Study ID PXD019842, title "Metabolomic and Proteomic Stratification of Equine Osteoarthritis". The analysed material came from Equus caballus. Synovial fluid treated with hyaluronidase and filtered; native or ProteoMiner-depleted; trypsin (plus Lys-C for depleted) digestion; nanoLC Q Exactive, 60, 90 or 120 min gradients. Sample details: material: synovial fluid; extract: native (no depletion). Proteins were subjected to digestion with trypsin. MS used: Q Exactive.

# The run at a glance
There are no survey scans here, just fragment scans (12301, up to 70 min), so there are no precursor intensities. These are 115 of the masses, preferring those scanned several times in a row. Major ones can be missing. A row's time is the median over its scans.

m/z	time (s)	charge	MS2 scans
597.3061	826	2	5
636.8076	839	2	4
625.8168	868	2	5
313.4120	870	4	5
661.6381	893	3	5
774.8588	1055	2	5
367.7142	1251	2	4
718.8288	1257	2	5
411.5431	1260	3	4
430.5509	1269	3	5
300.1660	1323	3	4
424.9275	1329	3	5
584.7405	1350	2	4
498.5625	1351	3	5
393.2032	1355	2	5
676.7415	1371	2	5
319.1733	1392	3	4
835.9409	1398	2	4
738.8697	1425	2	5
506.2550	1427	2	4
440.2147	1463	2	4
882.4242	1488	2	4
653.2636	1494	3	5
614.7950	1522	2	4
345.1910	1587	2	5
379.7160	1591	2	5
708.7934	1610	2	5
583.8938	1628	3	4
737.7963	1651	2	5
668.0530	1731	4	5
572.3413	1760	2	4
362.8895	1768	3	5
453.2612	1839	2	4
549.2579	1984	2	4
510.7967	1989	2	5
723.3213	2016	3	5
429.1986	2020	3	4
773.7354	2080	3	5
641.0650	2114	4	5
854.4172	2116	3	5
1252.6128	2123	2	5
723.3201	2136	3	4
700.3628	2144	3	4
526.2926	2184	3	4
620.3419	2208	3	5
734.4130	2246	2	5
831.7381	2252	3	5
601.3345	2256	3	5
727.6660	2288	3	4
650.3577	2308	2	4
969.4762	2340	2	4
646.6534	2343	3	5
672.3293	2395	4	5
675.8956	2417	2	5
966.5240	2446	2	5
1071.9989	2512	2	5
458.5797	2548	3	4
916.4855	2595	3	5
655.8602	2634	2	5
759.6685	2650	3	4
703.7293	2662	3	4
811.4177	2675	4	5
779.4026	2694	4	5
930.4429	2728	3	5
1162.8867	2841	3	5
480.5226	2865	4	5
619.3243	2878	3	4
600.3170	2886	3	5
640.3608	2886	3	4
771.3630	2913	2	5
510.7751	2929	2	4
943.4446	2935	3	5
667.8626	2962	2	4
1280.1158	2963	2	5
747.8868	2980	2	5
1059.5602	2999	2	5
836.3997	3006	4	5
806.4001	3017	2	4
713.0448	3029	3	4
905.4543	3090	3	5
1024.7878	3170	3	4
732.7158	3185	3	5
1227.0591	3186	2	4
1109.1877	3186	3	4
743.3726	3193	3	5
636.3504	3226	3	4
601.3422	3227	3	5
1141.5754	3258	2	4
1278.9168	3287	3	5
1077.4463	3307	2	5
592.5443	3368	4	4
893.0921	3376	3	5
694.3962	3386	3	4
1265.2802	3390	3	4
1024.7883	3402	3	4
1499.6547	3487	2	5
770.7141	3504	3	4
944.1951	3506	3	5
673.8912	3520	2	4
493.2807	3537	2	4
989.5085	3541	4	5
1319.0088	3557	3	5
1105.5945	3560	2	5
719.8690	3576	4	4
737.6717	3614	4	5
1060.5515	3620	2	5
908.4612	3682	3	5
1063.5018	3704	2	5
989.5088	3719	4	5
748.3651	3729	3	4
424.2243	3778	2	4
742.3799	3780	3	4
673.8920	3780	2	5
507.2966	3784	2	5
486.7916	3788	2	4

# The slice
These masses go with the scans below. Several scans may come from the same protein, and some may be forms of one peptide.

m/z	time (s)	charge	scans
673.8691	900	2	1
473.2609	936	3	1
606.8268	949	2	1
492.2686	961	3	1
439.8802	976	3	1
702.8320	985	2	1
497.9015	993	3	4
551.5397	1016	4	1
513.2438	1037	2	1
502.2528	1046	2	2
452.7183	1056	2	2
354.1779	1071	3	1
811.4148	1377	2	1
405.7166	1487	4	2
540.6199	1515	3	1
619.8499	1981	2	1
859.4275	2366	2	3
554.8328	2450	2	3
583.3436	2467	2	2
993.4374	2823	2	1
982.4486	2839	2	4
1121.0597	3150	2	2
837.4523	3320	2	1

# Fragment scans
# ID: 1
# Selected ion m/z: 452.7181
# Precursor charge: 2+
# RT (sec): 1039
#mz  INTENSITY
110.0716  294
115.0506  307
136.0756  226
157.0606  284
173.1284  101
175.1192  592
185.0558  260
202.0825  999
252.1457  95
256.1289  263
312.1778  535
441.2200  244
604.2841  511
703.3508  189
Annotation:
* 202.0825 = b2
* 175.1192 = y1
* 312.1778 = y2
* 604.2841 = y4
* 110.0716 = immonium H
* 185.0558 = b2-NH3
* 441.2200 = y3
* 136.0756 = immonium Y
* 703.3508 = y5
Proposed peptide: SNVYEHR
Confidence: 99%
Protein: Fetuin B (FETUB, F6RRV1)

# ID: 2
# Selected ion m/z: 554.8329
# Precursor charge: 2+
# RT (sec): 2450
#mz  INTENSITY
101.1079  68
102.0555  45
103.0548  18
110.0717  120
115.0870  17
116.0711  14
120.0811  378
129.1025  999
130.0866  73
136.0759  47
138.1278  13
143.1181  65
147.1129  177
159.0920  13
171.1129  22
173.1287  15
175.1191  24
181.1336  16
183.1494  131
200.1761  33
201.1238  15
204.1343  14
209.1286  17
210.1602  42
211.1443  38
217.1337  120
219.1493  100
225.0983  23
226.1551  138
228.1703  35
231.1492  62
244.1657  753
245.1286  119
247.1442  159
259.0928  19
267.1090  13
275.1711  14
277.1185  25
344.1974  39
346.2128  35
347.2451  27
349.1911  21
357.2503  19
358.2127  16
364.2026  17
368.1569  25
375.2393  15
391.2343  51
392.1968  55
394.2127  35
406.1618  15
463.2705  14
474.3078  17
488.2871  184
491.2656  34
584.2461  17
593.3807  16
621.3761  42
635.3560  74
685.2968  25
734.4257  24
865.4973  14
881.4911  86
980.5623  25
Annotation:
* 129.1025 = y1-H2O
* 244.1657 = y2
* 120.0811 = immonium F
* 488.2871 = y4
* 147.1129 = y1
* 247.1442 = internal-VF
* 226.1551 = y2-H2O
* 217.1337 = internal-FP-CO
* 245.1286 = internal-FP
* 219.1493 = internal-VF-CO
* 881.4911 = y7
* 635.3560 = y5
* 130.0866 = y1-NH3
* 101.1079 = a1
* 392.1968 = internal-FPF
* 391.2343 = y3
* 210.1602 = b2-H2O
* 621.3761 = b5
* 344.1974 = internal-VFP
* 211.1443 = b2-NH3
* 394.2127 = internal-FVF
* 346.2128 = internal-VFV
* 228.1703 = b2
* 491.2656 = internal-FVFP
* 200.1761 = a2
* 347.2451 = a3
* 980.5623 = y8
* 734.4257 = y6
* 474.3078 = b4
* 593.3807 = a5
* 358.2127 = b3-NH3
* 375.2393 = b3
* 865.4973 = b7
Proposed peptide: KVFVFPFPK
Confidence: 99%
Protein: Fetuin B (FETUB, F6RRV1)

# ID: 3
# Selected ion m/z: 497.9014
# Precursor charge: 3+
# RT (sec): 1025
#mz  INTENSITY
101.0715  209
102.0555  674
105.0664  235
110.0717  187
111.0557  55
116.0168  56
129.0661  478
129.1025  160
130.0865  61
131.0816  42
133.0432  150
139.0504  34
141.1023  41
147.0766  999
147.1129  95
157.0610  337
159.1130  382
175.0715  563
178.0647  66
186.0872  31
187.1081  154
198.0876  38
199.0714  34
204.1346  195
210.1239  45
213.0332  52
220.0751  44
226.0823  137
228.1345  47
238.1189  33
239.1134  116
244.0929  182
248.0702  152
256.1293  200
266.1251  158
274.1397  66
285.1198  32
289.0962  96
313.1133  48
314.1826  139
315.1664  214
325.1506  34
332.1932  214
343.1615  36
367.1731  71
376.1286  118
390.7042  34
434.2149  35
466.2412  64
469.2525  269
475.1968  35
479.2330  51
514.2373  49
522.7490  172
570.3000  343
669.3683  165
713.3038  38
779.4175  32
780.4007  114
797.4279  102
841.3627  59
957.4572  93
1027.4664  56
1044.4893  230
Annotation:
* 147.0766 = a2
* 175.0715 = b2
* 570.3000 = y5
* 157.0610 = b2-H2O
* 469.2525 = y4
* 1044.4893 = y9
* 315.1664 = y3-NH3
* 332.1932 = y3
* 101.0715 = immonium Q
* 256.1293 = internal-SSV-H2O
* 204.1346 = y2
* 110.0717 = immonium H
* 244.0929 = b3-H2O
* 522.7490 = y9^2
* 669.3683 = y6
* 129.1025 = y1-H2O
* 266.1251 = internal-HQ
* 187.1081 = y2-NH3
* 248.0702 = internal-SC(+57.02)
* 133.0432 = immonium C(cam)
* 314.1826 = y3-H2O
* 376.1286 = internal-SC(+57.02)Q
* 239.1134 = internal-TH
* 780.4007 = y7-NH3
* 797.4279 = y7
* 289.0962 = internal-C(+57.02)Q
* 147.1129 = y1
* 957.4572 = y8
* 367.1731 = internal-THQ
* 274.1397 = internal-SSV
* 466.2412 = internal-QVTH
* 130.0865 = y1-NH3
* 1027.4664 = y9-NH3
* 479.2330 = y8^2
* 514.2373 = y9-NH3^2
* 228.1345 = internal-QV
* 220.0751 = internal-SC(+57.02)-CO
* 475.1968 = internal-VSC(+57.02)Q
* 390.7042 = y7-NH3^2
* 779.4175 = y7-H2O
* 186.0872 = internal-QG
Proposed peptide: SSSSVSC(+57.02)QVTHQGK
Confidence: 99%
Protein: Immmunoglobulin lambda light chain variable region (IGL, A0A0A1E981)

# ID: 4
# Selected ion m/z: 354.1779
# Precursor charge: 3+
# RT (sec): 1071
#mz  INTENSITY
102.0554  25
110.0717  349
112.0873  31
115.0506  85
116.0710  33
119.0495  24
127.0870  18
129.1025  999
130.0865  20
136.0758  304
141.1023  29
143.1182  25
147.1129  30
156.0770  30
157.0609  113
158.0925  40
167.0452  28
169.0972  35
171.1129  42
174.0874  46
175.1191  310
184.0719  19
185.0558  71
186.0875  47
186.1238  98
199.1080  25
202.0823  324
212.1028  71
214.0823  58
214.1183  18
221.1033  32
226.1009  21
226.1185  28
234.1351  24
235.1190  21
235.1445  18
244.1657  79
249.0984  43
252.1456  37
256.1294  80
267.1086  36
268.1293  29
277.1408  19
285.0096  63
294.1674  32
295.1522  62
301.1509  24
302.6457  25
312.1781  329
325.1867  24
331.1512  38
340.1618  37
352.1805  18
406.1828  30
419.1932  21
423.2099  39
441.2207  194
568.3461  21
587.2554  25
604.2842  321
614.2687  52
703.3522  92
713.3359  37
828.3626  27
Against scan 1, this peptide measures about 156.09 Da heavier. Shared peaks include that scan's y1, y2, y3, y4 and y5.
Annotation:
* 129.1025 = a1
* 110.0717 = immonium H
* 312.1781 = y2
* 202.0823 = internal-SN
* 604.2842 = y4
* 175.1191 = y1
* 136.0758 = immonium Y
* 441.2207 = y3
* 186.1238 = internal-NV-CO
* 703.3522 = y5
* 295.1522 = y2-NH3
* 174.0874 = internal-SN-CO
* 249.0984 = internal-EH-H2O
* 158.0925 = y1-NH3
* 423.2099 = y3-H2O
* 340.1618 = b3-H2O
* 267.1086 = internal-EH
* 294.1674 = y2-H2O
* 112.0873 = immonium R-NH3
* 226.1185 = b2-H2O
* 587.2554 = y4-NH3
* 302.6457 = y4^2
* 102.0554 = immonium E
* 301.1509 = internal-SNV
* 184.0719 = internal-SN-H2O
* 214.1183 = internal-NV
* 352.1805 = y5^2
Proposed peptide: (+57.02)-VSNVYEHR
Confidence: 70%
Protein: Fetuin B (FETUB, F6RRV1), if the peptide is right

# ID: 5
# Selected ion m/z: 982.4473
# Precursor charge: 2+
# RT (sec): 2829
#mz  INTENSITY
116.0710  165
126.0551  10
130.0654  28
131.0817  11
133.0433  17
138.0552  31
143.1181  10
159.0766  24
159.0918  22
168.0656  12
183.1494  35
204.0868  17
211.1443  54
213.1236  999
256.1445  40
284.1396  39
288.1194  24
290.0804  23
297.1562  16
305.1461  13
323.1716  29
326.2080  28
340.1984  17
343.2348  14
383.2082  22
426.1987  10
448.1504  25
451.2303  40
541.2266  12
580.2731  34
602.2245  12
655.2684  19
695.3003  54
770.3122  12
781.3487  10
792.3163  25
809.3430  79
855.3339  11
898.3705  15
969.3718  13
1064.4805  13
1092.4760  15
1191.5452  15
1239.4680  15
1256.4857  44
Annotation:
* 213.1236 = y2
* 116.0710 = y1
* 211.1443 = internal-LP
* 1256.4857 = b12
* 451.2303 = internal-PGPAQ
* 256.1445 = internal-PW-CO
* 284.1396 = internal-PW
* 183.1494 = internal-LP-CO
* 580.2731 = internal-PGPAQE
* 323.1716 = internal-PGPA
* 326.2080 = y3
* 448.1504 = b4
* 288.1194 = b3
* 159.0766 = b2
* 290.0804 = internal-EC(+57.02)
* 383.2082 = internal-PWV
* 159.0918 = immonium W
* 655.2684 = internal-PAQEDN
* 133.0433 = immonium C(cam)
* 297.1562 = internal-PAQ
* 898.3705 = b9
* 1239.4680 = b12-NH3
* 602.2245 = b6
* 541.2266 = internal-PAQED
* 770.3122 = b8
* 131.0817 = a2
* 426.1987 = internal-PAQE
Proposed peptide: SAEC(+57.02)PGPAQEDNPWVLPP
Confidence: 99%
Protein: Fetuin B (FETUB, F6RRV1)

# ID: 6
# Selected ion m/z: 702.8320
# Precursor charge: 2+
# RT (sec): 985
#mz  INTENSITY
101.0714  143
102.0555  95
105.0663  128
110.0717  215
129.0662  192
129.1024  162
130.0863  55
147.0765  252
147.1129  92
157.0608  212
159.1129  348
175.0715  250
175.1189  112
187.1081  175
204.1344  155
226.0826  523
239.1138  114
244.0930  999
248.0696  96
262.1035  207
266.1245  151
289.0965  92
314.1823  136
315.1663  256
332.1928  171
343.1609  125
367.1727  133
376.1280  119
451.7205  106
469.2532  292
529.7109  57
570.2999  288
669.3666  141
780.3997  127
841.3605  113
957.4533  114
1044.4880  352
Relative to scan 3, this peptide measures about 87.03 Da lighter. Recurring here: scan 3's y1, y2, y3, y4, y5, y6, y8 and y9.
Annotation:
* 244.0930 = b3-H2O
* 1044.4880 = y9
* 469.2532 = y4
* 570.2999 = y5
* 315.1663 = y3-NH3
* 147.0765 = a2
* 175.0715 = b2
* 110.0717 = immonium H
* 157.0608 = b2-H2O
* 262.1035 = b3
* 187.1081 = y2-NH3
* 332.1928 = y3
* 129.1024 = y1-H2O
* 204.1344 = y2
* 266.1245 = internal-HQ
* 101.0714 = immonium Q
* 669.3666 = y6
* 314.1823 = y3-H2O
* 367.1727 = internal-THQ
* 780.3997 = y7-NH3
* 343.1609 = b4-H2O
* 376.1280 = internal-SC(+57.02)Q
* 957.4533 = y8
* 239.1138 = internal-TH
* 248.0696 = internal-SC(+57.02)
* 147.1129 = y1
* 289.0965 = internal-C(+57.02)Q
* 130.0863 = y1-NH3
Proposed peptide: SSSVSC(+57.02)QVTHQGK
Confidence: 99%
Protein: Immmunoglobulin lambda light chain variable region (IGL, A0A0A1E981)

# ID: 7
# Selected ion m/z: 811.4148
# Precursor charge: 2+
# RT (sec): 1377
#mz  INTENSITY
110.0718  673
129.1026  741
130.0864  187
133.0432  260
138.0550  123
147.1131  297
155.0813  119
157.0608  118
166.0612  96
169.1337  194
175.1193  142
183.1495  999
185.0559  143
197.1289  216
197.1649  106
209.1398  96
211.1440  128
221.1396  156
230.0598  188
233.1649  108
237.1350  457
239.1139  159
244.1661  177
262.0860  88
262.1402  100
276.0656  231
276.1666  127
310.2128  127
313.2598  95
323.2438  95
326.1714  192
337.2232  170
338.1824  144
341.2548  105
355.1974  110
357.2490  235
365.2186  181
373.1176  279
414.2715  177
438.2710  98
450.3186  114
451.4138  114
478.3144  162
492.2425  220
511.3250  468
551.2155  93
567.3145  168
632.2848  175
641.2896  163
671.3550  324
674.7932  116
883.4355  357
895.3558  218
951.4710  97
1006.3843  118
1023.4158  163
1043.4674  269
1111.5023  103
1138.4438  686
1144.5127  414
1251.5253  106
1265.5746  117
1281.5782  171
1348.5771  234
Annotation:
* 129.1026 = y1-H2O
* 110.0718 = immonium H
* 511.3250 = y5
* 1144.5127 = y10
* 883.4355 = y8
* 671.3550 = y6
* 147.1131 = y1
* 373.1176 = internal-C(+57.02)PD
* 1043.4674 = y9
* 133.0432 = immonium C(cam)
* 357.2490 = y3
* 130.0864 = y1-NH3
* 365.2186 = internal-PGPI
* 414.2715 = y4
* 632.2848 = y11-H2O^2
* 1281.5782 = y11
* 641.2896 = y11^2
* 478.3144 = b4
* 338.1824 = internal-VHT
* 1265.5746 = b11
* 450.3186 = a4
* 341.2548 = b3
* 1111.5023 = b9
* 951.4710 = b8
* 313.2598 = a3
* 323.2438 = b3-H2O
Proposed peptide: KIVHTC(+57.02)PDC(+57.02)PGPIK
Confidence: 99%
Protein: Fetuin B (FETUB, F6RRV1)

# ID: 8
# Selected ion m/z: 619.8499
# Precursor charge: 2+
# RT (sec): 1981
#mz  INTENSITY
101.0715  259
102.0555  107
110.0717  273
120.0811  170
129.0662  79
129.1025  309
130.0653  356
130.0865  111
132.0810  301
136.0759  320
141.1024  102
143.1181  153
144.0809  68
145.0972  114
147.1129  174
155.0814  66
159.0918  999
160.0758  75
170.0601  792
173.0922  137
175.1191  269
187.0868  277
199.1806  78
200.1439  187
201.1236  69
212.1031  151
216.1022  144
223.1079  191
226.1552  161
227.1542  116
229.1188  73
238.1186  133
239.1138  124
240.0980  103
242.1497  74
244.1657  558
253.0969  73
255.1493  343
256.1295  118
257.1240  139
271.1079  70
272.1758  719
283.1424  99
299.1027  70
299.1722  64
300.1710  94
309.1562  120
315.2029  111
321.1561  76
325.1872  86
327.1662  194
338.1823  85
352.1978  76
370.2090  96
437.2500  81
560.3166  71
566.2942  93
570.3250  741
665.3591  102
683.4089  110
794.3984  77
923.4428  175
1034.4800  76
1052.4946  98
Annotation:
* 159.0918 = immonium W
* 570.3250 = y6
* 272.1758 = a2
* 244.1657 = y2
* 129.1025 = y1-H2O
* 101.0715 = immonium Q
* 327.1662 = internal-PGTA
* 147.1129 = y1
* 226.1552 = y2-H2O
* 238.1186 = internal-PGT-H2O
* 256.1295 = internal-PGT
* 315.2029 = y3
* 130.0865 = y1-NH3
* 683.4089 = y7
* 370.2090 = internal-LQQ
* 300.1710 = b2
Proposed peptide: WLQQIPGTAPK
Confidence: 99%
Protein: a variant or close relative of Immmunoglobulin lambda light chain variable region (IGL, A0A0A1E981)

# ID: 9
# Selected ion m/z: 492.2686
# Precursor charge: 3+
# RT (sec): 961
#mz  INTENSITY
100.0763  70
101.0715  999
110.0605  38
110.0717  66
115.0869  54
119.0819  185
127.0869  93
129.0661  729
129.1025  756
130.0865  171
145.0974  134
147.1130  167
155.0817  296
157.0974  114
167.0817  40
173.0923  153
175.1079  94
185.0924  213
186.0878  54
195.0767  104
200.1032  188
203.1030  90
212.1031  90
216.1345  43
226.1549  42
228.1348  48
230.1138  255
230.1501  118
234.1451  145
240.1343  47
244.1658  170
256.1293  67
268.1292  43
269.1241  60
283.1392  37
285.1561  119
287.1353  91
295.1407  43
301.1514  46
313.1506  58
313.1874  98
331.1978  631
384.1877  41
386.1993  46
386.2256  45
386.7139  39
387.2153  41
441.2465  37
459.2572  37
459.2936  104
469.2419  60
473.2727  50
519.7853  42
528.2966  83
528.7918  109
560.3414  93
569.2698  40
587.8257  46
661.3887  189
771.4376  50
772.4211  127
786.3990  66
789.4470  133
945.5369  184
Annotation:
* 101.0715 = a2
* 129.1025 = y1-H2O
* 129.0661 = b2
* 331.1978 = y3
* 155.0817 = internal-AT-H2O
* 230.1138 = internal-TQ
* 185.0924 = internal-PS
* 661.3887 = y6
* 200.1032 = b3
* 945.5369 = y9
* 130.0865 = y1-NH3
* 147.1130 = y1
* 173.0923 = internal-AT
* 234.1451 = y2
* 145.0974 = internal-AT-CO
* 789.4470 = y7
* 772.4211 = y7-NH3
* 285.1561 = internal-QGV
* 230.1501 = y4^2
* 157.0974 = y3-H2O^2
* 528.7918 = y10-NH3^2
* 459.2936 = y4
* 313.1874 = y3-H2O
* 175.1079 = internal-TT-CO
* 560.3414 = y5
* 287.1353 = internal-TQG
* 203.1030 = internal-TT
* 212.1031 = internal-TQ-H2O
* 528.2966 = y10-H2O^2
* 269.1241 = internal-TQG-H2O
* 186.0878 = internal-QG
* 771.4376 = y7-H2O
* 473.2727 = y9^2
* 228.1348 = internal-VQ
* 301.1514 = b4
* 587.8257 = y11^2
* 386.2256 = y7-H2O^2
* 216.1345 = y2-H2O
* 226.1549 = internal-KP
* 384.1877 = b5-H2O
* 167.0817 = internal-PS-H2O
* 569.2698 = b7-H2O
* 386.7139 = y7-NH3^2
* 459.2572 = internal-QTTK
* 283.1392 = b4-H2O
Proposed peptide: GAATTQGVQTTKPSK
Confidence: 99%
Protein: Immmunoglobulin lambda light chain variable region (IGL, A0A0A1E981)

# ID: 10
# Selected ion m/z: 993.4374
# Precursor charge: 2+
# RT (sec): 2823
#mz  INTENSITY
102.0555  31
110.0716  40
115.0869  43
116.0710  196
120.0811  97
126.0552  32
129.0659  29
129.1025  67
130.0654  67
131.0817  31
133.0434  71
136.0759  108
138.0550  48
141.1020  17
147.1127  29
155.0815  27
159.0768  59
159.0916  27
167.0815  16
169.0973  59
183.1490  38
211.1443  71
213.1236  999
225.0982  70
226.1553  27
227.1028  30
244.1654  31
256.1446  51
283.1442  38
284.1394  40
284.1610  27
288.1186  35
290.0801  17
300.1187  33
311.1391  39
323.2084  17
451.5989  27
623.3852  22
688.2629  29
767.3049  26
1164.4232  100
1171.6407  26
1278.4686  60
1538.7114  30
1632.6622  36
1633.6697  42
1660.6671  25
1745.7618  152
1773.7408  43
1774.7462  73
Annotation:
* 213.1236 = y2
* 116.0710 = y1
* 1745.7618 = a16
* 1164.4232 = b11
* 1774.7462 = b16 isotope
* 211.1443 = internal-LP
* 133.0434 = immonium C(cam)
* 1278.4686 = b12
* 159.0768 = b2
* 169.0973 = internal-PA
* 256.1446 = internal-PW-CO
* 1773.7408 = b16
* 1633.6697 = a15 isotope
* 284.1394 = internal-PW
* 183.1490 = internal-LP-CO
* 1632.6622 = a15
* 288.1186 = b3
* 102.0555 = immonium E
* 131.0817 = a2
* 1538.7114 = y14
* 155.0815 = internal-PG
* 159.0916 = immonium W
* 1660.6671 = b15
* 141.1020 = internal-PA-CO
* 290.0801 = internal-EC(+57.02)
Proposed peptide: SAEC(+57.02)PGPAQEDNPWVLPP and a sodium ion in place of a proton (+21.982 Da), position not fixed by the fragments
Confidence: 40%
Protein: Fetuin B (FETUB, F6RRV1), if the peptide is right

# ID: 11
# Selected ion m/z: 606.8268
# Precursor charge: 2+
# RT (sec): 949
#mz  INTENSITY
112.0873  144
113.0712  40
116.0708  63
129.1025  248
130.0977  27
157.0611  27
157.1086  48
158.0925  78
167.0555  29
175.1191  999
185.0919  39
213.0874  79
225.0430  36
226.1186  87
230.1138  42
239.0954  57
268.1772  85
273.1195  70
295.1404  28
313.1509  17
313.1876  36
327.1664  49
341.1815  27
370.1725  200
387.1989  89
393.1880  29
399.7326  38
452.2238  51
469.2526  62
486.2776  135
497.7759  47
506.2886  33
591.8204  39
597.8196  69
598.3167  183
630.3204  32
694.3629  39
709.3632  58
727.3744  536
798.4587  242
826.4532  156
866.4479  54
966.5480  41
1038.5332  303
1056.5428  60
Annotation:
* 175.1191 = y1
* 1038.5332 = b10
* 798.4587 = a8
* 370.1725 = y3-NH3
* 598.3167 = precursor-NH3^2
* 826.4532 = b8
* 112.0873 = immonium R-NH3
* 486.2776 = b4
* 387.1989 = y3
* 213.0874 = internal-PD
* 158.0925 = y1-NH3
* 273.1195 = y2-NH3
* 597.8196 = precursor-H2O^2
* 469.2526 = b4-NH3
* 866.4479 = y8-NH3
* 157.1086 = y1-H2O
* 497.7759 = y9-NH3^2
* 185.0919 = internal-PS
* 506.2886 = y9^2
* 630.3204 = y6
* 341.1815 = internal-PSGV
* 313.1509 = b3-NH3
Proposed peptide: SNKRPSGVPDR
Confidence: 99%
Protein: a variant or close relative of Immmunoglobulin lambda light chain variable region (IGL, A0A0A1E981)

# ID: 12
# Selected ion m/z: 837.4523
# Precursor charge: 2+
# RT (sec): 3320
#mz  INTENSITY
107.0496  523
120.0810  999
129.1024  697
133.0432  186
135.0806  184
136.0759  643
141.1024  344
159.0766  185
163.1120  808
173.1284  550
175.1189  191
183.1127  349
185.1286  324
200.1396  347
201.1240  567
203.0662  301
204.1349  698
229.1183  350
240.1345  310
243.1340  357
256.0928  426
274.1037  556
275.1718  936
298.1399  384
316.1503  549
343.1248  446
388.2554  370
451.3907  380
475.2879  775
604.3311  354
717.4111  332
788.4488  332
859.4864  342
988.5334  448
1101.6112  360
Annotation: no ion series assigned
Proposed peptide: unknown

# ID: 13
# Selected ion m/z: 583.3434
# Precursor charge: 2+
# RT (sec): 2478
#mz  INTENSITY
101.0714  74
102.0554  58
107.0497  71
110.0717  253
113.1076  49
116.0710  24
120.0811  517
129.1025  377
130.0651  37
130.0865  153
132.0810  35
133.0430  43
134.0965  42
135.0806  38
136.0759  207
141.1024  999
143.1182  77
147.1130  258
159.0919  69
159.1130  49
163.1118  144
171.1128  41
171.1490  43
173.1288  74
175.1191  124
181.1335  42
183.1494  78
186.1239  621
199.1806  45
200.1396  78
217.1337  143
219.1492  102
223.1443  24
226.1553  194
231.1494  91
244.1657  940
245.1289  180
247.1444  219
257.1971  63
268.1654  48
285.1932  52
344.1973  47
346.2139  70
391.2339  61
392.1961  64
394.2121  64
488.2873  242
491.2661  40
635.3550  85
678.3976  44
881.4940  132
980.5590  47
Relative to scan 2, the neutral mass is about 57.02 Da heavier. Recurring here: scan 2's y1, y2, y3, y4, y5, y7 and y8. Shifted by that mass: scan 2's b2 to 285.1932, b5 to 678.3976.
Annotation:
* 244.1657 = y2
* 186.1239 = b1
* 120.0811 = immonium F
* 129.1025 = y1-H2O
* 147.1130 = y1
* 488.2873 = y4
* 247.1444 = internal-VF
* 226.1553 = y2-H2O
* 245.1289 = internal-FP
* 130.0865 = y1-NH3
* 217.1337 = internal-FP-CO
* 881.4940 = y7
* 219.1492 = internal-VF-CO
* 635.3550 = y5
* 346.2139 = internal-VFV
* 394.2121 = internal-FVF
* 392.1961 = internal-FPF
* 257.1971 = a2
* 391.2339 = y3
* 285.1932 = b2
* 268.1654 = b2-NH3
* 344.1973 = internal-VFP
* 980.5590 = y8
* 678.3976 = b5
* 491.2661 = internal-FVFP
Proposed peptide: (+57.02)-KVFVFPFPK
Confidence: 50%
Runners-up: K(+57.02)VFVFPFPK (40%)
The doubt is over which residue is modified.
Protein: Fetuin B (FETUB, F6RRV1)

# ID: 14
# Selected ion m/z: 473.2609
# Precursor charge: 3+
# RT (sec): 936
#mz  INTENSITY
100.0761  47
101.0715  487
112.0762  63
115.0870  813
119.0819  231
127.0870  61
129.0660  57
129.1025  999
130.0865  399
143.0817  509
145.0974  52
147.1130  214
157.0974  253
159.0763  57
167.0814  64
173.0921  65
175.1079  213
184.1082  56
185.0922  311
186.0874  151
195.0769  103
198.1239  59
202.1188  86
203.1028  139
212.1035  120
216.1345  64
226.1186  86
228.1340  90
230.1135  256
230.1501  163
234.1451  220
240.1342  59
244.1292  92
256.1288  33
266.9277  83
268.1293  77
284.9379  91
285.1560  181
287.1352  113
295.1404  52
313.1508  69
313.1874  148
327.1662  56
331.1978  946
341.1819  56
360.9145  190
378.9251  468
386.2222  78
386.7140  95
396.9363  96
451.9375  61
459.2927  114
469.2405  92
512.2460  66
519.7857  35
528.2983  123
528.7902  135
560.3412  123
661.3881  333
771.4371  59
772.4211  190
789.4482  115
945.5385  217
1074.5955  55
Relative to scan 9, this peptide measures about 57.02 Da lighter. The peaks in common include scan 9's y2, y3, y4, y4^2, y5, y6, y7 and y9. Shifted by that mass: that scan's b3 to 143.0817 (b2 here), b4 to 244.1292 (b3 here).
Annotation:
* 129.1025 = y1-H2O
* 331.1978 = y3
* 115.0870 = a2
* 143.0817 = b2
* 101.0715 = immonium Q
* 130.0865 = y1-NH3
* 661.3881 = y6
* 185.0922 = internal-PS
* 230.1135 = internal-TQ
* 157.0974 = y3-H2O^2
* 234.1451 = y2
* 945.5385 = y9
* 147.1130 = y1
* 175.1079 = internal-TT-CO
* 772.4211 = y7-NH3
* 285.1560 = internal-QGV
* 230.1501 = y4^2
* 186.0874 = internal-QG
* 313.1874 = y3-H2O
* 203.1028 = internal-TT
* 528.7902 = y10-NH3^2
* 528.2983 = y10-H2O^2
* 560.3412 = y5
* 212.1035 = internal-TQ-H2O
* 789.4482 = y7
* 459.2927 = y4
* 287.1352 = internal-TQG
* 386.7140 = y7-NH3^2
* 244.1292 = b3
* 228.1340 = internal-VQ
* 202.1188 = internal-TQ-CO
* 226.1186 = b3-H2O
* 386.2222 = y7-H2O^2
* 512.2460 = b6-H2O
* 173.0921 = internal-AT
* 167.0814 = internal-PS-H2O
* 216.1345 = a3
* 771.4371 = y7-H2O
* 327.1662 = b4-H2O
* 145.0974 = internal-AT-CO
Proposed peptide: AATTQGVQTTKPSK
Confidence: 99%
Protein: Immmunoglobulin lambda light chain variable region (IGL, A0A0A1E981)

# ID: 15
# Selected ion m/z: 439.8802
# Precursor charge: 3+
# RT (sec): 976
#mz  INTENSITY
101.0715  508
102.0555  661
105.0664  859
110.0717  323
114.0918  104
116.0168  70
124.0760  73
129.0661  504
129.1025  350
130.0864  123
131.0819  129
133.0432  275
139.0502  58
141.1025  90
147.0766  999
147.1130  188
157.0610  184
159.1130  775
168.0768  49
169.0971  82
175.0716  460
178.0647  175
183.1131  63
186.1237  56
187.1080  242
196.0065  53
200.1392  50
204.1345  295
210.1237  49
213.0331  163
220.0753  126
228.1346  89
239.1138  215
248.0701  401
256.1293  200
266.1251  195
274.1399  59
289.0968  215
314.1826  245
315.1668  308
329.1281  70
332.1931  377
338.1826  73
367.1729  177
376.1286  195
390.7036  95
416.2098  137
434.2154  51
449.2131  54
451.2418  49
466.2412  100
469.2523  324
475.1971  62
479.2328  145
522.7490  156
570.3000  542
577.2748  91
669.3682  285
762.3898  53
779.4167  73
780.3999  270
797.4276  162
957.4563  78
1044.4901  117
Against scan 6, the neutral mass is about 87.03 Da lighter. The peaks in common include that scan's y1, y2, y3, y4, y5, y6, y8 and y9.
Annotation:
* 147.0766 = a2
* 570.3000 = y5
* 101.0715 = immonium Q
* 175.0716 = b2
* 248.0701 = internal-SC(+57.02)
* 332.1931 = y3
* 129.1025 = y1-H2O
* 469.2523 = y4
* 110.0717 = immonium H
* 315.1668 = y3-NH3
* 204.1345 = y2
* 669.3682 = y6
* 133.0432 = immonium C(cam)
* 780.3999 = y7-NH3
* 314.1826 = y3-H2O
* 187.1080 = y2-NH3
* 239.1138 = internal-TH
* 289.0968 = internal-C(+57.02)Q
* 256.1293 = b3-H2O
* 266.1251 = internal-HQ
* 376.1286 = internal-SC(+57.02)Q
* 147.1130 = y1
* 157.0610 = b2-H2O
* 367.1729 = internal-THQ
* 797.4276 = y7
* 522.7490 = y9^2
* 479.2328 = y8^2
* 220.0753 = internal-SC(+57.02)-CO
* 130.0864 = y1-NH3
* 1044.4901 = y9
* 466.2412 = internal-QVTH
* 390.7036 = y7-NH3^2
* 228.1346 = internal-QV
* 957.4563 = y8
* 338.1826 = internal-VTH
* 779.4167 = y7-H2O
* 475.1971 = internal-VSC(+57.02)Q
* 274.1399 = b3
* 186.1237 = y2-H2O
* 200.1392 = internal-QV-CO
* 451.2418 = y4-H2O
Proposed peptide: SSVSC(+57.02)QVTHQGK
Confidence: 99%
Protein: Immmunoglobulin lambda light chain variable region (IGL, A0A0A1E981)

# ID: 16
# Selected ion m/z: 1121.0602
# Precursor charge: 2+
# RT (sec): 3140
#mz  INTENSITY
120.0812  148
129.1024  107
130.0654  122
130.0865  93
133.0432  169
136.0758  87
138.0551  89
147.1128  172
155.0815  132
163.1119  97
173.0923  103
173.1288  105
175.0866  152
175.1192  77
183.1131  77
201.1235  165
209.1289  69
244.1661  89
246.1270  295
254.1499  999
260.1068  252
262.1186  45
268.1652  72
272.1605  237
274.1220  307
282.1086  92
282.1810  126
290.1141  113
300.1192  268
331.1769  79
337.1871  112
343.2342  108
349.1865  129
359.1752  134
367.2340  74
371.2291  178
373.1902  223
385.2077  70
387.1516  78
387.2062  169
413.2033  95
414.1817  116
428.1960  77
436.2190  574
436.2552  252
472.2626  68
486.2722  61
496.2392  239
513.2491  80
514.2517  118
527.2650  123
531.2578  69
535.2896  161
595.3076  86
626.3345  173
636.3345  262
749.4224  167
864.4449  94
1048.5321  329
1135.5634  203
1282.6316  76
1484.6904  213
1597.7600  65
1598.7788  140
Annotation:
* 254.1499 = b3-H2O
* 436.2190 = y3
* 1048.5321 = y9
* 274.1220 = internal-C(+57.02)L
* 246.1270 = internal-C(+57.02)L-CO
* 300.1192 = internal-PSD
* 636.3345 = y5
* 260.1068 = internal-VC(+57.02)
* 272.1605 = b3
* 373.1902 = internal-VC(+57.02)L
* 1484.6904 = y13
* 1135.5634 = y10
* 371.2291 = b4
* 626.3345 = b6-H2O
* 147.1128 = y1
* 387.2062 = internal-C(+57.02)LI
* 133.0432 = immonium C(cam)
* 749.4224 = y6
* 201.1235 = internal-TV
* 535.2896 = y4
* 120.0812 = immonium F
* 359.1752 = internal-VVC(+57.02)
* 155.0815 = b2-H2O
* 349.1865 = y2
* 514.2517 = internal-PSDLT
* 290.1141 = internal-SW(+15.99)
* 343.2342 = a4
* 129.1024 = y1-H2O
* 173.1288 = internal-TV-CO
* 173.0923 = b2
* 413.2033 = internal-PSDL
* 864.4449 = y7
* 130.0865 = y1-NH3
* 282.1086 = internal-PSD-H2O
* 244.1661 = a3
* 513.2491 = b5-H2O
* 331.1769 = y2-H2O
* 387.1516 = internal-SPSD
* 183.1131 = internal-TV-H2O
* 1282.6316 = y11
* 531.2578 = b5
* 472.2626 = internal-VVC(+57.02)L
* 486.2722 = internal-VC(+57.02)LI
* 262.1186 = internal-SW(+15.99)-CO
Proposed peptide: ATVVC(+57.02)LISDFSPSDLTVSW(+15.99)K
Confidence: 90%
Protein: Immmunoglobulin lambda light chain variable region (IGL, A0A0A1E981)

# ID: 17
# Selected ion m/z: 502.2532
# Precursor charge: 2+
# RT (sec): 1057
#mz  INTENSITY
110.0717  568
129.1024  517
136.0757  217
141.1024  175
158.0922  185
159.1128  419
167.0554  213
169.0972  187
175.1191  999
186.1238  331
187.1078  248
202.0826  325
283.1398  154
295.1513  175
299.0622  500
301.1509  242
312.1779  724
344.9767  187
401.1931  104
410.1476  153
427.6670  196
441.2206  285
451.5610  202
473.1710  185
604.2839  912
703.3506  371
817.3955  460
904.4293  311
Relative to scan 1, the neutral mass is about 99.07 Da heavier. Shared peaks include scan 1's y1, y2, y3, y4 and y5. Shifted by that mass: scan 1's b2 to 301.1509 (b3 here).
Annotation:
* 175.1191 = y1
* 604.2839 = y4
* 312.1779 = y2
* 110.0717 = immonium H
* 817.3955 = y6
* 159.1128 = a2
* 703.3506 = y5
* 202.0826 = internal-SN
* 904.4293 = y7
* 441.2206 = y3
* 187.1078 = b2
* 301.1509 = b3
* 136.0757 = immonium Y
* 169.0972 = b2-H2O
* 158.0922 = y1-NH3
* 295.1513 = y2-NH3
* 283.1398 = b3-H2O
Proposed peptide: VSNVYEHR
Confidence: 99%
Protein: Fetuin B (FETUB, F6RRV1)

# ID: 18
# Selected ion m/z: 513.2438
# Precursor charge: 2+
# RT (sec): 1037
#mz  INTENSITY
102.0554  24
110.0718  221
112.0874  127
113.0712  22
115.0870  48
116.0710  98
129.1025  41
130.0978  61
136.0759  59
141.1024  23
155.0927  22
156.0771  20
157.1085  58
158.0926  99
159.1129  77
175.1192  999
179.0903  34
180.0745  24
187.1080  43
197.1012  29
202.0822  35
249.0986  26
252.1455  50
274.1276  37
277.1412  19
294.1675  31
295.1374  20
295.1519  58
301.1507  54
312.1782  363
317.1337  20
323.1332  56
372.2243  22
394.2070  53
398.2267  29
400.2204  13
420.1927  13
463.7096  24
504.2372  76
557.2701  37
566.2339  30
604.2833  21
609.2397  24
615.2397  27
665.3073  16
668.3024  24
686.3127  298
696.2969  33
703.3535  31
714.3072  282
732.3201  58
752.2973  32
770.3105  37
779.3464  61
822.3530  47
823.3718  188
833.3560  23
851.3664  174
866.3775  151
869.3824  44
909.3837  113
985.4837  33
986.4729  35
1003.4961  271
Compared with scan 17, this peptide measures about 21.98 Da heavier. Shared peaks include scan 17's b2, b3, y1 and y2.
Annotation:
* 175.1192 = y1
* 312.1782 = y2
* 686.3127 = a6
* 714.3072 = b6
* 110.0718 = immonium H
* 823.3718 = a7
* 851.3664 = b7
* 112.0874 = immonium R-NH3
* 909.3837 = y7-NH3
* 158.0926 = y1-NH3
* 159.1129 = a2
* 504.2372 = precursor-H2O^2
* 136.0759 = immonium Y
* 157.1085 = y1-H2O
* 295.1519 = y2-NH3
* 301.1507 = b3
* 822.3530 = y6-NH3
* 187.1080 = b2
* 202.0822 = internal-SN
* 696.2969 = b6-H2O
* 294.1675 = y2-H2O
* 463.7096 = y7^2
* 609.2397 = y4-NH3
* 833.3560 = b7-H2O
* 372.2243 = a4
* 400.2204 = b4
* 420.1927 = y6^2
Proposed peptide: VSNVYEHR and a sodium ion in place of a proton (+21.982 Da), position not fixed by the fragments
Confidence: 90%
Protein: Fetuin B (FETUB, F6RRV1)

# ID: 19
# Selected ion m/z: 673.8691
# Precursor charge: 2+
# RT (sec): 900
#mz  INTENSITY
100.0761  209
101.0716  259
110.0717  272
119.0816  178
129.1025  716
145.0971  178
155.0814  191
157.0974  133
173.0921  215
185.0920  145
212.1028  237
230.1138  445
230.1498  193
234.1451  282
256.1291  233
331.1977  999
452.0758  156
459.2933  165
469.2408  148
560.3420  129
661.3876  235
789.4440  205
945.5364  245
Relative to scan 14, the neutral mass is about 71.04 Da lighter. Recurring here: that scan's y2, y3, y4, y5, y6, y7 and y9. Shifted by that mass: scan 14's b3 to 173.0921 (b2 here).
Annotation:
* 331.1977 = y3
* 129.1025 = y1-H2O
* 230.1138 = internal-TQ
* 234.1451 = y2
* 101.0716 = immonium Q
* 945.5364 = y9
* 212.1028 = internal-TQ-H2O
* 661.3876 = y6
* 256.1291 = b3-H2O
* 173.0921 = b2
* 789.4440 = y7
* 230.1498 = internal-TK
* 155.0814 = b2-H2O
* 145.0971 = a2
* 459.2933 = y4
* 185.0920 = internal-PS
* 157.0974 = internal-GV
* 560.3420 = y5
Proposed peptide: ATTQGVQTTKPSK
Confidence: 99%
Protein: Immmunoglobulin lambda light chain variable region (IGL, A0A0A1E981)

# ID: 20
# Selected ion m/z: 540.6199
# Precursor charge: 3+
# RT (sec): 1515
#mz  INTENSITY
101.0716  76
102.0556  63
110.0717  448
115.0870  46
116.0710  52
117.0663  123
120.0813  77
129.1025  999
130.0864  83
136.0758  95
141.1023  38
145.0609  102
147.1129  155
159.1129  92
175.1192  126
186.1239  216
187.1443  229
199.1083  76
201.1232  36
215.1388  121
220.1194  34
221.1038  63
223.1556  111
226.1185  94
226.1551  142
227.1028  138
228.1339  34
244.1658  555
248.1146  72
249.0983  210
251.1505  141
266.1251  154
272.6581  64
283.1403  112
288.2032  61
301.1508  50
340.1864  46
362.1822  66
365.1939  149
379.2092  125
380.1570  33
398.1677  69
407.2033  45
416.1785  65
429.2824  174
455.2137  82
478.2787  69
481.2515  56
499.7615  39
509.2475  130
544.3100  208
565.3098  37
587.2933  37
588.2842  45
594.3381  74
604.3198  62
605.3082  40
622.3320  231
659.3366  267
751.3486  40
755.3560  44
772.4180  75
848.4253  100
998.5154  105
Annotation:
* 129.1025 = y1-H2O
* 244.1658 = y2
* 110.0717 = immonium H
* 659.3366 = y6
* 622.3320 = b6
* 544.3100 = y5
* 429.2824 = y4
* 147.1129 = y1
* 365.1939 = internal-VQH
* 226.1551 = y2-H2O
* 509.2475 = b5
* 379.2092 = internal-QHL
* 117.0663 = a2
* 998.5154 = y9
* 145.0609 = b2
* 848.4253 = b8
* 226.1185 = b3-H2O
* 130.0864 = y1-NH3
* 455.2137 = internal-PELD
* 101.0716 = immonium Q
* 772.4180 = y7
* 594.3381 = a6
* 478.2787 = internal-VQHL
* 416.1785 = internal-DDGK
* 272.6581 = y5^2
* 102.0556 = immonium E
* 604.3198 = b6-H2O
* 481.2515 = a5
* 301.1508 = internal-DGK
* 340.1864 = internal-LPE
* 605.3082 = b6-NH3
* 499.7615 = y9^2
Proposed peptide: GSVQHLPELDDGKPK
Confidence: 99%
Protein: Fetuin B (FETUB, F6RRV1)

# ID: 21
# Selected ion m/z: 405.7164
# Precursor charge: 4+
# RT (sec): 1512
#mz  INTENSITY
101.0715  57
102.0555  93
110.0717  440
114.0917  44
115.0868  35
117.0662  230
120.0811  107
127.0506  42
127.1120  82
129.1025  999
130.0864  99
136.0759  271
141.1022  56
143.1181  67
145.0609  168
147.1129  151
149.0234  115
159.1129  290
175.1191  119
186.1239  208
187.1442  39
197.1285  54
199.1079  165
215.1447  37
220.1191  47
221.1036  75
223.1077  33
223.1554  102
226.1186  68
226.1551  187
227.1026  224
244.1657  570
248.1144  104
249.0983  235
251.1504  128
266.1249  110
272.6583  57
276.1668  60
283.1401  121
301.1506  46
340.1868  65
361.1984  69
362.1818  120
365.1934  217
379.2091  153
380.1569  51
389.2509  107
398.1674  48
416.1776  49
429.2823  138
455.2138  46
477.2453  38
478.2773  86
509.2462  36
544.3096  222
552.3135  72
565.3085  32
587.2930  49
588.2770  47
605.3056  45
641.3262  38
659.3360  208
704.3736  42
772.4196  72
The same neutral mass as scan 20, in a different charge state and at about the same time. Recurring here: scan 20's b5, y1, y2, y4, y5, y5^2, y6 and y7.
Annotation:
* 129.1025 = y1-H2O
* 244.1657 = y2
* 110.0717 = immonium H
* 117.0662 = a2
* 544.3096 = y5
* 365.1934 = internal-VQH
* 659.3360 = y6
* 226.1551 = y2-H2O
* 145.0609 = b2
* 379.2091 = internal-QHL
* 147.1129 = y1
* 429.2823 = y4
* 130.0864 = y1-NH3
* 102.0555 = immonium E
* 478.2773 = internal-VQHL
* 772.4196 = y7
* 226.1186 = b3-H2O
* 340.1868 = internal-LPE
* 101.0715 = immonium Q
* 272.6583 = y5^2
* 416.1776 = internal-DDGK
* 301.1506 = internal-DGK
* 455.2138 = internal-PELD
* 605.3056 = b6-NH3
* 127.0506 = b2-H2O
* 477.2453 = internal-HLPE
* 641.3262 = y6-H2O
* 215.1447 = y4^2
* 509.2462 = b5
Proposed peptide: GSVQHLPELDDGKPK
Confidence: 99%
Protein: Fetuin B (FETUB, F6RRV1)

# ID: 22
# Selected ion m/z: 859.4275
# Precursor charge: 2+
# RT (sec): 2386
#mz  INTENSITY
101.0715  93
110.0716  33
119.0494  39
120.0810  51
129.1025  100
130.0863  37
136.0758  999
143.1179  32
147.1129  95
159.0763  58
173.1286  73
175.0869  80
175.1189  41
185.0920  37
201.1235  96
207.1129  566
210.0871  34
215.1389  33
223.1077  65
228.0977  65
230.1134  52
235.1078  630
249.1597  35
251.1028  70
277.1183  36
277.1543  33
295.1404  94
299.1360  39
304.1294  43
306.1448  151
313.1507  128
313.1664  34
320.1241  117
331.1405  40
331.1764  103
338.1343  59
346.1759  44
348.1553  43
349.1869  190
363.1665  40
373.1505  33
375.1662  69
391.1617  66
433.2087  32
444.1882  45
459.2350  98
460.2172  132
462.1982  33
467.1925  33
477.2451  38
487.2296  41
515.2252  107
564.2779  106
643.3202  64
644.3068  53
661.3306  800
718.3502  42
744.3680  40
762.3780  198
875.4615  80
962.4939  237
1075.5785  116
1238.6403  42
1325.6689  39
Annotation:
* 136.0758 = immonium Y
* 661.3306 = y5
* 235.1078 = b2
* 207.1129 = a2
* 962.4939 = y8
* 762.3780 = y6
* 349.1869 = y2
* 306.1448 = b3
* 460.2172 = y3-NH3
* 313.1507 = internal-PSQ
* 320.1241 = internal-SSY-H2O
* 1075.5785 = y9
* 515.2252 = internal-PSQW(+15.99)
* 564.2779 = y4
* 331.1764 = y2-H2O
* 129.1025 = y1-H2O
* 459.2350 = y3-H2O
* 201.1235 = internal-LS
* 147.1129 = y1
* 295.1404 = internal-PSQ-H2O
* 101.0715 = immonium Q
* 875.4615 = y7
* 173.1286 = internal-LS-CO
* 251.1028 = internal-SY
* 375.1662 = b4-H2O
* 223.1077 = internal-SY-CO
* 643.3202 = y5-H2O
* 338.1343 = internal-SSY
* 159.0763 = internal-AS
* 644.3068 = y5-NH3
* 230.1134 = internal-AAS
* 1238.6403 = y10
* 744.3680 = y6-H2O
* 331.1405 = internal-QW(+15.99)
* 1325.6689 = y11
* 477.2451 = y3
* 185.0920 = internal-PS
* 130.0863 = y1-NH3
* 249.1597 = internal-YL-CO
* 462.1982 = b5-H2O
* 277.1543 = internal-YL
* 215.1389 = internal-LT
Proposed peptide: YAASSYLSLTPSQW(+15.99)K
Confidence: 90%
Protein: Immmunoglobulin lambda light chain variable region (IGL, A0A0A1E981)

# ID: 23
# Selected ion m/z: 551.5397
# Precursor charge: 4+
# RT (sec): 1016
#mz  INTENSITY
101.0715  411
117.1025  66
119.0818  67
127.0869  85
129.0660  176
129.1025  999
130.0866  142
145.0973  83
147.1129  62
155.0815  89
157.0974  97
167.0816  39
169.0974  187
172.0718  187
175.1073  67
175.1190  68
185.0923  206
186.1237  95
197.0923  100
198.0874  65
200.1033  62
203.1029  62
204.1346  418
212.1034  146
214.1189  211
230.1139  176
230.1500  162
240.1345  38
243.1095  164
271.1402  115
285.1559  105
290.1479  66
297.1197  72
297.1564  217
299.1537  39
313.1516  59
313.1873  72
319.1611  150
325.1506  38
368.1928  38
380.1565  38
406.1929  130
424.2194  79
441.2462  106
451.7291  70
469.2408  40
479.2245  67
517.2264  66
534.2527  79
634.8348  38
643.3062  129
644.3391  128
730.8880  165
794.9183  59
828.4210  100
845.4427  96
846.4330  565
Annotation:
* 129.1025 = y1-H2O
* 846.4330 = y8
* 204.1346 = y2
* 101.0715 = immonium Q
* 214.1189 = b2
* 730.8880 = y14^2
* 243.1095 = internal-NGA
* 319.1611 = y3
* 130.0866 = y1-NH3
* 406.1929 = y4
* 643.3062 = internal-PSKQSN(+0.98)
* 644.3391 = y6-H2O
* 271.1402 = b3
* 441.2462 = internal-PSKQ
* 285.1559 = internal-QGV
* 828.4210 = y8-H2O
* 197.0923 = b2-NH3
* 845.4427 = y16^2
* 186.1237 = a2
* 534.2527 = y5
* 313.1873 = internal-KPS
* 517.2264 = y5-NH3
* 200.1033 = internal-GAA
* 147.1129 = y1
* 794.9183 = y15^2
* 325.1506 = b4-NH3
Proposed peptide: VNGAATTQGVQTTKPSKQSN(+0.98)GK
Confidence: 99%
Protein: Immmunoglobulin lambda light chain variable region (IGL, A0A0A1E981)

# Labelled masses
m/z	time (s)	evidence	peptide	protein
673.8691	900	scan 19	ATTQGVQTTKPSK	IGL
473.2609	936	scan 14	AATTQGVQTTKPSK	IGL
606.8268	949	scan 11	SNKRPSGVPDR	a variant or close relative of IGL
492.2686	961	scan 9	GAATTQGVQTTKPSK	IGL
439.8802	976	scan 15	SSVSC(+57.02)QVTHQGK	IGL
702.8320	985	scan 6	SSSVSC(+57.02)QVTHQGK	IGL
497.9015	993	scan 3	SSSSVSC(+57.02)QVTHQGK	IGL
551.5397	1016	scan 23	VNGAATTQGVQTTKPSKQSN(+0.98)GK	IGL
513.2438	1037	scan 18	VSNVYEHR with a sodium ion in place of a proton (+21.982 Da); the site is not settled	FETUB
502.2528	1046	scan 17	VSNVYEHR	FETUB
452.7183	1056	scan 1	SNVYEHR	FETUB
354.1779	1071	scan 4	(+57.02)-VSNVYEHR (uncertain)	FETUB, if the peptide is right
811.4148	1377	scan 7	KIVHTC(+57.02)PDC(+57.02)PGPIK	FETUB
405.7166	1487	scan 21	GSVQHLPELDDGKPK	FETUB
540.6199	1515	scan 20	GSVQHLPELDDGKPK	FETUB
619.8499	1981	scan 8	WLQQIPGTAPK	a variant or close relative of IGL
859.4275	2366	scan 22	YAASSYLSLTPSQW(+15.99)K	IGL
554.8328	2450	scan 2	KVFVFPFPK	FETUB
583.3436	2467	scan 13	(+57.02)-KVFVFPFPK (site uncertain)	FETUB
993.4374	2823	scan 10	SAEC(+57.02)PGPAQEDNPWVLPP, carrying a sodium ion in place of a proton (+21.982 Da) at an undetermined site (only a guess)	FETUB, if the peptide is right
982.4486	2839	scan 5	SAEC(+57.02)PGPAQEDNPWVLPP	FETUB
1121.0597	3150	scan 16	ATVVC(+57.02)LISDFSPSDLTVSW(+15.99)K	IGL
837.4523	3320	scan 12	unassigned	-

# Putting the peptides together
- Scans 1, 2, 5, 7, 13, 17, 18, 20 and 21: 6 peptides of Fetuin B (FETUB, F6RRV1). These scans cover residues 72-79, 150-163, 288-302, 341-349 and 354-371 of its 371 residues. Scans 4 and 10 may belong here too.
- Scans 3, 6, 8, 9, 11, 14, 15, 16, 19, 22 and 23: 11 peptides of Immmunoglobulin lambda light chain variable region (IGL, A0A0A1E981) or of its close relatives.